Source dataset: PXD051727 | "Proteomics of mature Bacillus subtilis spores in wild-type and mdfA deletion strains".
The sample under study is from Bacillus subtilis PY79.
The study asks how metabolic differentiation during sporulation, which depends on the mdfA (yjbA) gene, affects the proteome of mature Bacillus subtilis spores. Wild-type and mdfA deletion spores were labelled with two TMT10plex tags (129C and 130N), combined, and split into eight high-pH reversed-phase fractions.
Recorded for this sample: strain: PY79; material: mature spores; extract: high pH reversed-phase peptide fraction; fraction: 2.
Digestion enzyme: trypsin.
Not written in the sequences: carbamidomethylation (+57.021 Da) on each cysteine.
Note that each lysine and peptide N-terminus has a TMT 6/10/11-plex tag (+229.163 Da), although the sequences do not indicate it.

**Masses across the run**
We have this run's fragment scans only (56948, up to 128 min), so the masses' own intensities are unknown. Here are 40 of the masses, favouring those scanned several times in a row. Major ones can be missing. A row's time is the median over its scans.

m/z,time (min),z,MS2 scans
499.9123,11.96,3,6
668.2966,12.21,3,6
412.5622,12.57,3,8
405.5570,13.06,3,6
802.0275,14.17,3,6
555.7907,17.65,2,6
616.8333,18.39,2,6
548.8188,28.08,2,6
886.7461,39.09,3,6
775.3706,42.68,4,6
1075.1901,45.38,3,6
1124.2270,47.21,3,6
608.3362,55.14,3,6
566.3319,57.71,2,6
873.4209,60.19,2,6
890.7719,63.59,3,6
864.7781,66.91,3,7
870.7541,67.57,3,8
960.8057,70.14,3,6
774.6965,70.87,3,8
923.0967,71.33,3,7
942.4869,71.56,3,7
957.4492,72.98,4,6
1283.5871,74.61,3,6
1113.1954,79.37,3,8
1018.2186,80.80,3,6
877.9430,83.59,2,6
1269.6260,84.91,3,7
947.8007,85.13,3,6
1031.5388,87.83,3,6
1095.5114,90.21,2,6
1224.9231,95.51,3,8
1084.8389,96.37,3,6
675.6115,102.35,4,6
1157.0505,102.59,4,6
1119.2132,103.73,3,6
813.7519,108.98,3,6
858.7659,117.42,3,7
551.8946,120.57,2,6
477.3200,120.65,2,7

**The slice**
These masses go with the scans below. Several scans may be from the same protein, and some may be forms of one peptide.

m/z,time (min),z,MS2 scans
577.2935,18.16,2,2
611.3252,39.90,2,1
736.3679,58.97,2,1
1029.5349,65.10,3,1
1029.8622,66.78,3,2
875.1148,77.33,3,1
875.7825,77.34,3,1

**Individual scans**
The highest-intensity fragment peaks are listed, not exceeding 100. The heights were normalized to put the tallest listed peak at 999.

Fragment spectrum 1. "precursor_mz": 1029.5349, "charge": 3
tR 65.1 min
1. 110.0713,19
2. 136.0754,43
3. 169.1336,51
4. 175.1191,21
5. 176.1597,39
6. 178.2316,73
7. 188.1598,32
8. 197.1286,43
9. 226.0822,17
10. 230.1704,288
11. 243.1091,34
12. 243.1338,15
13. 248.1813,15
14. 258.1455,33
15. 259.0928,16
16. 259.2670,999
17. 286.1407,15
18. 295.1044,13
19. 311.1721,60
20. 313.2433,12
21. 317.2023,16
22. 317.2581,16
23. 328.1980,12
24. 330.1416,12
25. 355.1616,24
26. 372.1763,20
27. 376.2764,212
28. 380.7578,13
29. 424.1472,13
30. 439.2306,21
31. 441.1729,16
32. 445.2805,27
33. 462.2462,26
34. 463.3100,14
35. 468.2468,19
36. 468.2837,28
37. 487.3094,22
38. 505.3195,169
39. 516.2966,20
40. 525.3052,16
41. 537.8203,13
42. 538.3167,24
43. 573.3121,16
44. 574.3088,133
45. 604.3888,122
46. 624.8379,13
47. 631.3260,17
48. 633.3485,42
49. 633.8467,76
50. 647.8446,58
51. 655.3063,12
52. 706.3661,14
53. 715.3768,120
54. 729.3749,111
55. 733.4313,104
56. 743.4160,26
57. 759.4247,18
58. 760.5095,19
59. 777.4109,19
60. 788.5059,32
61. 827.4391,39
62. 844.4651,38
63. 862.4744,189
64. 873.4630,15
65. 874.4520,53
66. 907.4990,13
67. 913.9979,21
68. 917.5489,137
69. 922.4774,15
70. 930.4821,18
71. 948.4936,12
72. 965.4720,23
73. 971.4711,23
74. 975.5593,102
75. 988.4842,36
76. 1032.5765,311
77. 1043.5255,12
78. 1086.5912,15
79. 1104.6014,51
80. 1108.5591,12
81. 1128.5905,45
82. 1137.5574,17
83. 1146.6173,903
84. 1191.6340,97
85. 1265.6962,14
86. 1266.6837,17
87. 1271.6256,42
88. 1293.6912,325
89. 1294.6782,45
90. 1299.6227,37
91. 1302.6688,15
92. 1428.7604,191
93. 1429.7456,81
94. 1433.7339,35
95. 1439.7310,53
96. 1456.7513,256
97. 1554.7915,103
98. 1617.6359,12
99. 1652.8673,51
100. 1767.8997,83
Peak labels:
376.2764: y1+ +K
505.3195: y2+ +E
604.3888: y3+ +V
733.4313: y4+ +E
862.4744: y5+ +E
975.5593: y6+ +I
1104.6014: y7+ +E
1191.6340: y8+ +S
1433.7339: y10+ +NQ
317.2023: b1+ +S
788.5059: b3+ +NK
917.5489: b4+ +E
1032.5765: b5+ +N[+0.9840]
574.3088: b6++ +D
1294.6782: b7+ +F
647.8446: b7++
729.3749: b8++ +Y
1554.7915: b9+ +P
827.4391: b10++ +V
1767.8997: b11+ +N
487.3094: y2-H2O+
844.4651: y5-H2O+
1086.5912: y7-H2O+
1302.6688: y9-NH3+
1439.7310: b8-H2O+
760.5095: a3+
1266.6837: a7+
311.1721: internal-PVN
330.1416: internal-NQS
372.1763: internal-EIE
439.2306: internal-PVNQ
655.3063: internal-PVNQSE
136.0754: immonium Y
230.1704: cleaved tag
Candidate: SNKEN[+0.9840]DFYPVNQSEIEEVEK
Conf.: likely
Also possible: SNKENDFYPVNQSEIEEVEK with an M+1 precursor (long shot); SNKENDFYPVN[+0.9840]QSEIEEVEK (long shot)
From: Immunity protein YxxD (yxxD, P40737)

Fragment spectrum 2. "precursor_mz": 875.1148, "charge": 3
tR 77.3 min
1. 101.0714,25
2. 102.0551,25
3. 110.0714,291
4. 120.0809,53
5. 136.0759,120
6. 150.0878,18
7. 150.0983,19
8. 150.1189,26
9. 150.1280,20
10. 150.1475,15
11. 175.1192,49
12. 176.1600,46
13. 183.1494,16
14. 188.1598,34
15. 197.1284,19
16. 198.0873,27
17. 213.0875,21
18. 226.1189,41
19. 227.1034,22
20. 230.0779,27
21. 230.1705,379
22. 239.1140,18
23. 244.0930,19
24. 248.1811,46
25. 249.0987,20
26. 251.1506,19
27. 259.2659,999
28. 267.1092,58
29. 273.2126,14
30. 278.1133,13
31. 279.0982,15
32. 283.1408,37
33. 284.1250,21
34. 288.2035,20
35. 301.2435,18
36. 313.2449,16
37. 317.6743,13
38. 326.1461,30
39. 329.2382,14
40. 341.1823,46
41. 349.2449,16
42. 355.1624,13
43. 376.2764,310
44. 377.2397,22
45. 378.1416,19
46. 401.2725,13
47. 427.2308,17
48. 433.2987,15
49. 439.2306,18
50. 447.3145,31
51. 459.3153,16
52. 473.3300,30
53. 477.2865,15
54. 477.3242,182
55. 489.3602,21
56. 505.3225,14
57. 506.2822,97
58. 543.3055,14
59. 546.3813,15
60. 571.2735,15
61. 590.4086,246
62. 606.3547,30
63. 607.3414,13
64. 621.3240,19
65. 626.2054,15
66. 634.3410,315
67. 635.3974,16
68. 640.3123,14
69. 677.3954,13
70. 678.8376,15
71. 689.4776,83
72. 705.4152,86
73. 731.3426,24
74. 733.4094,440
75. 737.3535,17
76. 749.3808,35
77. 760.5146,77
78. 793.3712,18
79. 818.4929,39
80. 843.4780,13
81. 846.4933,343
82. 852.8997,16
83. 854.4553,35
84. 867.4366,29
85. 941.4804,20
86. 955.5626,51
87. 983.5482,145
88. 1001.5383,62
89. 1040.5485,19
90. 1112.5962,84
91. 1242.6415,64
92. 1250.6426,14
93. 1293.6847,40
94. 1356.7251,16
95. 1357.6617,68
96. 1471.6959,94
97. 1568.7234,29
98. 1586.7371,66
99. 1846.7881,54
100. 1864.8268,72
Peak labels:
376.2764: y1+ +K
477.3242: y2+ +T
590.4086: y3+ +L
689.4776: y4+ +V
760.5146: y5+ +A
377.2397: b1+ +F
506.2822: b2+ +E
634.3410: b3+ +Q
733.4094: b4+ +V
846.4933: b5+ +L
983.5482: b6+ +H
1112.5962: b7+ +E
621.3240: b8++ +E
678.8376: b9++ +D
1471.6959: b10+ +D
793.3712: b11++ +N
459.3153: y2-H2O+
1250.6426: y9-NH3+
1568.7234: b11-NH3+
1846.7881: b13-NH3+
349.2449: a1+
705.4152: a4+
955.5626: a6+
230.0779: internal-DN
239.1140: internal-HE-CO
249.0987: internal-HE-H2O
251.1506: internal-LH
267.1092: internal-HE
278.1133: internal-NY
279.0982: internal-YD
101.0714: immonium Q
102.0551: immonium E
110.0714: immonium H
120.0809: immonium F
136.0759: immonium Y
230.1705: cleaved tag
Candidate: FEQVLHEEDDNYDAVLTK
Conf.: near certain
Also possible: none found
From: 3'-5' exonuclease DinG (dinG, P54394)

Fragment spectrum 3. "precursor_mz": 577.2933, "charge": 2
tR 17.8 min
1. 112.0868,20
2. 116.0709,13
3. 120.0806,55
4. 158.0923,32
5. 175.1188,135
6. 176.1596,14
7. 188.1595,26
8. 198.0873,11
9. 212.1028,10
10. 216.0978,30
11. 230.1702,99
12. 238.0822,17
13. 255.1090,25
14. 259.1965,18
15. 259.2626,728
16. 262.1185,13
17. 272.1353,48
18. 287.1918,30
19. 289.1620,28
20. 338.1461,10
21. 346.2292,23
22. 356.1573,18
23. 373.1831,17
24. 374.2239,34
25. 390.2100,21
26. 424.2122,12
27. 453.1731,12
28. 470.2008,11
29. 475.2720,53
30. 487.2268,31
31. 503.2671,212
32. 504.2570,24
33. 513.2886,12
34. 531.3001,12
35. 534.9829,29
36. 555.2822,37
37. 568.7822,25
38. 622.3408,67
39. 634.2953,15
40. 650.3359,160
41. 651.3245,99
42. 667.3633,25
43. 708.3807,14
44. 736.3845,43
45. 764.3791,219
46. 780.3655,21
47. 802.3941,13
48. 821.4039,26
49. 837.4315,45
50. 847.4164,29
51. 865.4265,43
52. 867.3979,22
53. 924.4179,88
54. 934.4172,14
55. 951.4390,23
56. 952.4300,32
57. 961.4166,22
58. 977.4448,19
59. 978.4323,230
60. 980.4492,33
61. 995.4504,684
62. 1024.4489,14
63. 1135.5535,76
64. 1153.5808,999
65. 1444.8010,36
Peak labels:
175.1188: y1+ +R
289.1620: y2+ +N
390.2100: y3+ +T
504.2570: y4+ +N
651.3245: y5+ +F
780.3655: y6+ +E
867.3979: y7+ +S
287.1918: b1+ +G
374.2239: b2+ +S
503.2671: b3+ +E
650.3359: b4+ +F
764.3791: b5+ +N
865.4265: b6+ +T
158.0923: y1-NH3+
272.1353: y2-NH3+
373.1831: y3-NH3+
487.2268: y4-NH3+
634.2953: y5-NH3+
847.4164: b6-H2O+
259.1965: a1+
346.2292: a2+
475.2720: a3+
622.3408: a4+
736.3845: a5+
837.4315: a6+
568.7822: precursor-NH3++
1153.5808: precursor+
112.0868: immonium R-NH3
120.0806: immonium F
230.1702: cleaved tag
Candidate: GSEFNTNR
Conf.: near certain
Also possible: none found
From: Immunity protein YxxD (yxxD, P40737)

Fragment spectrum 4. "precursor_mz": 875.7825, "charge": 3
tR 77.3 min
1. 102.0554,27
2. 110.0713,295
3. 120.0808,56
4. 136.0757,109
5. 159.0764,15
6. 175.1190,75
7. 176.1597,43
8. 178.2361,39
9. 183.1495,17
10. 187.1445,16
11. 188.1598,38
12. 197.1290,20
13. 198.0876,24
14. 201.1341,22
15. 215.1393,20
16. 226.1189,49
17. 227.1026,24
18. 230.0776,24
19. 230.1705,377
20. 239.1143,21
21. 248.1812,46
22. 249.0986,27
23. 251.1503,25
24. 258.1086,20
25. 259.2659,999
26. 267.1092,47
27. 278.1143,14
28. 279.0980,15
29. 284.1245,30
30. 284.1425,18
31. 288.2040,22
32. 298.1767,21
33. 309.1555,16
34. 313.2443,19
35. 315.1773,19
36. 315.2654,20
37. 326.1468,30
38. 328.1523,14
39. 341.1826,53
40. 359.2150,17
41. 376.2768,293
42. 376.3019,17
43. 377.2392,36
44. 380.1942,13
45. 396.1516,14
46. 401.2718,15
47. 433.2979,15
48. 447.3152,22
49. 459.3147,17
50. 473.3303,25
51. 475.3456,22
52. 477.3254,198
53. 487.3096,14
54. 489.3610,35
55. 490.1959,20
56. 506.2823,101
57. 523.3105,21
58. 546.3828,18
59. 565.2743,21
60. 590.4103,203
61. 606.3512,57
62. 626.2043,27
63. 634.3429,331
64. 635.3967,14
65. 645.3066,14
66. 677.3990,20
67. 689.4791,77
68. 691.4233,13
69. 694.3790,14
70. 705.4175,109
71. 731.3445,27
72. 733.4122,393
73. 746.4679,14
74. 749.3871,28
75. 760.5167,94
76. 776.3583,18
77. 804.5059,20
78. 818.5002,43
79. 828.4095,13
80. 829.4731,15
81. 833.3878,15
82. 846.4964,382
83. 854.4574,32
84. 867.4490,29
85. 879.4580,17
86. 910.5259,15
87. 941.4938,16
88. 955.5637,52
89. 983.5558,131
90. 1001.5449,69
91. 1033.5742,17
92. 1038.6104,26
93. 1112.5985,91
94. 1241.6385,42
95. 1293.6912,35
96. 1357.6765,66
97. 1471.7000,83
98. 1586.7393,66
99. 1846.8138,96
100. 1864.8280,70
Peak labels:
376.2768: y1+ +K
477.3254: y2+ +T
590.4103: y3+ +L
689.4791: y4+ +V
760.5167: y5+ +A
1038.6104: y7+ +YD
377.2392: b1+ +F
506.2823: b2+ +E
634.3429: b3+ +Q
733.4122: b4+ +V
846.4964: b5+ +L
983.5558: b6+ +H
1112.5985: b7+ +E
1241.6385: b8+ +E
1471.7000: b10+ +DD
459.3147: y2-H2O+
829.4731: b5-NH3+
1846.8138: b13-NH3+
606.3512: a3+
705.4175: a4+
818.5002: a5+
955.5637: a6+
187.1445: internal-LT-CO
197.1290: internal-LT-H2O
215.1393: internal-LT
230.0776: internal-DN
239.1143: internal-HE-CO
249.0986: internal-HE-H2O
251.1503: internal-LH
258.1086: internal-EQ
267.1092: internal-HE
278.1143: internal-NY
279.0980: internal-YD
380.1942: internal-LHE
396.1516: internal-HEE
102.0554: immonium E
110.0713: immonium H
120.0808: immonium F
136.0757: immonium Y
230.1705: cleaved tag
Candidate: FEQVLHEEDDNYDAVLTK with an M+2 precursor
Conf.: toss-up
Also possible: FEQVLHEEDDN[+0.9840]YDAVLTK with an M+1 precursor (toss-up)
Either deamidation, or the instrument picked a heavier isotope.
From: 3'-5' exonuclease DinG (dinG, P54394)

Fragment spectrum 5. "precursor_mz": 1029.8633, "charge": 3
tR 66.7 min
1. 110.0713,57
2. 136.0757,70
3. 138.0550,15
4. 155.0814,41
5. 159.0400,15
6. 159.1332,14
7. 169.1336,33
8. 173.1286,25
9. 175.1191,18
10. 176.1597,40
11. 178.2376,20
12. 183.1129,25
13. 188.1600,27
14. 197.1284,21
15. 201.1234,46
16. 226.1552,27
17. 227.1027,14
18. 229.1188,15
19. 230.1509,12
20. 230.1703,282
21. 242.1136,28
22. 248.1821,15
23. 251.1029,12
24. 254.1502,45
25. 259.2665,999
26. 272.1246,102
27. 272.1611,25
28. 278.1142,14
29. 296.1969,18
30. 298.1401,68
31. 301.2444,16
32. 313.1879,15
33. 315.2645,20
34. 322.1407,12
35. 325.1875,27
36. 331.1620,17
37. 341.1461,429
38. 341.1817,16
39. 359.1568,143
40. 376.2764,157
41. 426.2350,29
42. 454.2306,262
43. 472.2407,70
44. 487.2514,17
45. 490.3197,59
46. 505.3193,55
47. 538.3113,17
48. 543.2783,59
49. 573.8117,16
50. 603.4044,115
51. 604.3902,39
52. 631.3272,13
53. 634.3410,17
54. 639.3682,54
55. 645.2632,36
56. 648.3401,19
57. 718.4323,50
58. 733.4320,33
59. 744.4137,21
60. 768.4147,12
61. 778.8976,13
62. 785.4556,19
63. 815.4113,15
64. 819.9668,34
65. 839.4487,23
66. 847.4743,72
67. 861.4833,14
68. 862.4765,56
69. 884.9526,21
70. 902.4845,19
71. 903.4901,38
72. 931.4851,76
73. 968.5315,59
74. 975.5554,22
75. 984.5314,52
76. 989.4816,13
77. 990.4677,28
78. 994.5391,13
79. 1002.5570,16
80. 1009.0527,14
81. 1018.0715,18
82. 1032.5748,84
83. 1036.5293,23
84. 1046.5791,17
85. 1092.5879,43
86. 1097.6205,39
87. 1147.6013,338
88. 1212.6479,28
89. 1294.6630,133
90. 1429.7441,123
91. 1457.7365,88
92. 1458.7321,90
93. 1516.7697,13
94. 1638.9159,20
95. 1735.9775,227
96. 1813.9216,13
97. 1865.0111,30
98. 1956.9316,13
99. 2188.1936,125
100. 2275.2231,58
Peak labels:
376.2764: y1+ +K
505.3193: y2+ +E
604.3902: y3+ +V
733.4320: y4+ +E
862.4765: y5+ +E
975.5554: y6+ +I
1032.5748: b5+
1147.6013: b6+ +D
1294.6630: b7+ +F
1457.7365: b8+ +Y
884.9526: b11++ +PVN[+0.9840]
1516.7697: y11-NH3+
1429.7441: a8+
136.0757: immonium Y
230.1703: cleaved tag
1458.7321: b8+ 13C
Candidate: SNKEN[+0.9840]DFYPVN[+0.9840]QSEIEEVEK
Conf.: toss-up
Also possible: SN[+0.9840]KENDFYPVNQSEIEEVEK with an M+1 precursor (long shot); SN[+0.9840]KENDFYPVN[+0.9840]QSEIEEVEK (long shot)
From: Immunity protein YxxD (yxxD, P40737)

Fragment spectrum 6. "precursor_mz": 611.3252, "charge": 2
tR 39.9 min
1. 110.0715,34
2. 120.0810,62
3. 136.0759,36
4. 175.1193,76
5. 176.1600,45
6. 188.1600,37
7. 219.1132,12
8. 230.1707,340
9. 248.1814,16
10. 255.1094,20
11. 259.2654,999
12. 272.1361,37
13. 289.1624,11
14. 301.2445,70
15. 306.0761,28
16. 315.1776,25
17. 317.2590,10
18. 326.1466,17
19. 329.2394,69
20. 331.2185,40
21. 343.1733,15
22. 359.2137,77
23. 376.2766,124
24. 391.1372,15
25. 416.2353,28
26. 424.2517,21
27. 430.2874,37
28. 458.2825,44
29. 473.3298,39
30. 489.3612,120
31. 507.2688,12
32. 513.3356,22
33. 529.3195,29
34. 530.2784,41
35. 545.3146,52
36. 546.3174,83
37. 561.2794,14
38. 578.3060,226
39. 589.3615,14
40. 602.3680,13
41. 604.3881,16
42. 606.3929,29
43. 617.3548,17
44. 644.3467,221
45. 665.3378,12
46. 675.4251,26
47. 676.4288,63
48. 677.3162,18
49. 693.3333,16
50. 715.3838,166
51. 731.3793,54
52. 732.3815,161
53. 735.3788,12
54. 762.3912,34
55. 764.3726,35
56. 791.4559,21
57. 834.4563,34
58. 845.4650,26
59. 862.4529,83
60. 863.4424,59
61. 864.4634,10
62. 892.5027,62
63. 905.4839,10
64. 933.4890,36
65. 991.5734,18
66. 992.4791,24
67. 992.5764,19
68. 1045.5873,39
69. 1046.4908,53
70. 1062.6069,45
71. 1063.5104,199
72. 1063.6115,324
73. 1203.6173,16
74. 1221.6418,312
Peak labels:
175.1193: y1+ +R
289.1624: y2+ +N
507.2688: y4+ +FA
578.3060: y5+ +A
693.3333: y6+ +D
764.3726: y7+ +A
863.4424: y8+ +V
359.2137: b1+ +E
458.2825: b2+ +V
529.3195: b3+ +A
644.3467: b4+ +D
715.3838: b5+ +A
862.4529: b6+ +F
933.4890: b7+ +A
272.1361: y2-NH3+
343.1733: y3-NH3+
561.2794: y5-NH3+
331.2185: a1+
430.2874: a2+
834.4563: a6+
1221.6418: precursor+
120.0810: immonium F
230.1707: cleaved tag
Candidate: EVADAFANR
Conf.: near certain
Also possible: none found
From: 3'-5' exonuclease DinG (dinG, P54394)
Further peaks fit a co-eluting peptide: VTDADIK/2 at m/z 610.37, with y1+ 376.2766, y2+ 489.3612, b3+ 545.3146, y3+ 604.3881, y4+ 675.4251, b5+ 731.3793

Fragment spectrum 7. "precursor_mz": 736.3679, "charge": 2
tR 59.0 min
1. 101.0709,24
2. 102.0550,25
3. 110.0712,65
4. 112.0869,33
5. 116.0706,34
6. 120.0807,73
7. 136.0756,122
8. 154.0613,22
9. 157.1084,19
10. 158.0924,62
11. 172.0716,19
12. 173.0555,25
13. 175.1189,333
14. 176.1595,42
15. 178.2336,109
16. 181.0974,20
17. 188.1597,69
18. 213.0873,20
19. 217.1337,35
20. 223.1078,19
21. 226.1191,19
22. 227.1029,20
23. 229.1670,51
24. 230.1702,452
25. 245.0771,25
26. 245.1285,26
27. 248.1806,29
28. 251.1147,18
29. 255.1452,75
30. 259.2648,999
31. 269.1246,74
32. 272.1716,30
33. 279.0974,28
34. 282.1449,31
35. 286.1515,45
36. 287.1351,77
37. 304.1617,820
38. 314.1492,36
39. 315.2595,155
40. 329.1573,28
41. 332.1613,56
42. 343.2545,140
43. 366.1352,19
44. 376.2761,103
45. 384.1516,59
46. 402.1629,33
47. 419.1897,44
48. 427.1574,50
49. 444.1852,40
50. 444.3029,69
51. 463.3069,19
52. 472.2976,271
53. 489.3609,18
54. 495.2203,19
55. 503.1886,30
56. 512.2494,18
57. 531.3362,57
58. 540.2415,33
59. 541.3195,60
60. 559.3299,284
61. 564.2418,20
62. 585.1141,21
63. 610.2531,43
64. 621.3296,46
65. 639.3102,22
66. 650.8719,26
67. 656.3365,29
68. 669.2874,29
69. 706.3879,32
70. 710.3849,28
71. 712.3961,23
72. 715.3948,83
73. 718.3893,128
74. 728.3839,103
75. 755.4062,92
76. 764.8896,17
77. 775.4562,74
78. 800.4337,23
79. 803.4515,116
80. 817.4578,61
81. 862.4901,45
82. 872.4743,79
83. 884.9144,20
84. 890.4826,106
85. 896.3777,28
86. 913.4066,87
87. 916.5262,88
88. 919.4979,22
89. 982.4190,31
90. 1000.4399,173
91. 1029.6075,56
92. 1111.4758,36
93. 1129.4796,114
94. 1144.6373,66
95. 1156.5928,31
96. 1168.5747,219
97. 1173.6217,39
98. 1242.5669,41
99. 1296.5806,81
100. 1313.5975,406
Peak labels:
175.1189: y1+ +R
304.1617: y2+ +E
419.1897: y3+ +D
669.2874: y5+ +SY
913.4066: y7+ +PF
1000.4399: y8+ +S
1129.4796: y9+ +E
343.2545: b1+ +I
472.2976: b2+ +E
559.3299: b3+ +S
803.4515: b5+ +PF
890.4826: b6+ +S
1168.5747: b8+ +YD
157.1084: y1-H2O+
158.0924: y1-NH3+
286.1515: y2-H2O+
287.1351: y2-NH3+
402.1629: y3-NH3+
564.2418: y4-H2O+
896.3777: y7-NH3+
982.4190: y8-H2O+
1111.4758: y9-H2O+
541.3195: b3-H2O+
872.4743: b6-H2O+
315.2595: a1+
444.3029: a2+
531.3362: a3+
775.4562: a5+
862.4901: a6+
217.1337: internal-PF-CO
245.0771: internal-DE
245.1285: internal-PF
279.0974: internal-YD
314.1492: internal-SPF-H2O
332.1613: internal-SPF
610.2531: internal-PFSYD
102.0550: immonium E
112.0869: immonium R-NH3
120.0807: immonium F
136.0756: immonium Y
230.1702: cleaved tag
Candidate: IESPFSYDER
Conf.: near certain
Also possible: none found
From: 3'-5' exonuclease DinG (dinG, P54394)

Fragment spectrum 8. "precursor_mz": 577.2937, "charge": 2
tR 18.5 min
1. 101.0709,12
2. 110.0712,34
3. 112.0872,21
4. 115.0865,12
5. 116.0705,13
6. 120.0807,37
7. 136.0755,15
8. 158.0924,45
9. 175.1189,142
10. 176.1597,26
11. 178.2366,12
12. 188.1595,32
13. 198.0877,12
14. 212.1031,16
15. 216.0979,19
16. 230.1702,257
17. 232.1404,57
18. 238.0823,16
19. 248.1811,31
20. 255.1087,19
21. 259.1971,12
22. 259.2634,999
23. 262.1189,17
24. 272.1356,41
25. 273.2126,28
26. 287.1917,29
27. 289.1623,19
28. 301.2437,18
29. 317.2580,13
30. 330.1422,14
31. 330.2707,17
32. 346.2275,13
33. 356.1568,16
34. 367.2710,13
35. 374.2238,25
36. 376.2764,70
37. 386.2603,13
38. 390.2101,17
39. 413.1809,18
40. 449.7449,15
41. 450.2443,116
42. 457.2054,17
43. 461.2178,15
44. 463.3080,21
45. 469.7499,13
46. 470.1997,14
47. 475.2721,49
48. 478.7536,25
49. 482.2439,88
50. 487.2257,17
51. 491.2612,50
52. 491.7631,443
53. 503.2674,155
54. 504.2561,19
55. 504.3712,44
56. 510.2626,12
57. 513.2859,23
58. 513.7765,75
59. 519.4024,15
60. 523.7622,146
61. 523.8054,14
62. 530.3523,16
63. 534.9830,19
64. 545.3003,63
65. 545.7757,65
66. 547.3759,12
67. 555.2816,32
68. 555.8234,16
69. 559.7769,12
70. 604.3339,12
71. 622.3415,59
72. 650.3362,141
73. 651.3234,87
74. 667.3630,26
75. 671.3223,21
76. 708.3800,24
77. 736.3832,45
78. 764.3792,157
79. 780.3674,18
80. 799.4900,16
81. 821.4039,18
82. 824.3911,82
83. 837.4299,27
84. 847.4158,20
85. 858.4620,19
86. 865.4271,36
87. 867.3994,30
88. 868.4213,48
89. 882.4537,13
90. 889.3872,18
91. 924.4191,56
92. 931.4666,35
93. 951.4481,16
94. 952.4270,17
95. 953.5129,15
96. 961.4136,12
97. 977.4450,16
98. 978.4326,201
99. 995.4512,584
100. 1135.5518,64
Same precursor as scan 3. The peaks in common include scan 3's b6+, y1+, y2+, y3+, y4+, y5+, y6+ and y7+.
Peak labels:
175.1189: y1+ +R
289.1623: y2+ +N
390.2101: y3+ +T
504.2561: y4+ +N
651.3234: y5+ +F
780.3674: y6+ +E
867.3994: y7+ +S
287.1917: b1+ +G
374.2238: b2+ +S
503.2674: b3+ +E
650.3362: b4+ +F
764.3792: b5+ +N
865.4271: b6+ +T
158.0924: y1-NH3+
272.1356: y2-NH3+
487.2257: y4-NH3+
847.4158: b6-H2O+
259.1971: a1+
346.2275: a2+
475.2721: a3+
622.3415: a4+
736.3832: a5+
837.4299: a6+
112.0872: immonium R-NH3
120.0807: immonium F
230.1702: cleaved tag
Candidate: GSEFNTNR
Conf.: near certain
Also possible: none found
From: Immunity protein YxxD (yxxD, P40737)

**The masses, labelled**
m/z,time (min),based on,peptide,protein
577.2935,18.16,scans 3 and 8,GSEFNTNR,yxxD
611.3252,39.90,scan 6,EVADAFANR,dinG
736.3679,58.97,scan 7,IESPFSYDER,dinG
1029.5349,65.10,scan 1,SNKEN[+0.9840]DFYPVNQSEIEEVEK (modification uncertain),yxxD
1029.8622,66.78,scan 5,SNKEN[+0.9840]DFYPVN[+0.9840]QSEIEEVEK (modification uncertain),yxxD
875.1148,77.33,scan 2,FEQVLHEEDDNYDAVLTK,dinG
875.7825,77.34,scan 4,FEQVLHEEDDNYDAVLTK with an M+2 precursor (uncertain),dinG

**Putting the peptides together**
- Scans 1, 3, 5 and 8: 2 peptides of Immunity protein YxxD (yxxD, P40737). These scans cover residues 8-27 and 51-58 of its 147 residues.
- Scans 2, 4, 6 and 7: 3 peptides of 3'-5' exonuclease DinG (dinG, P54394). These scans cover residues 269-277, 355-372 and 709-718 of its 931 residues.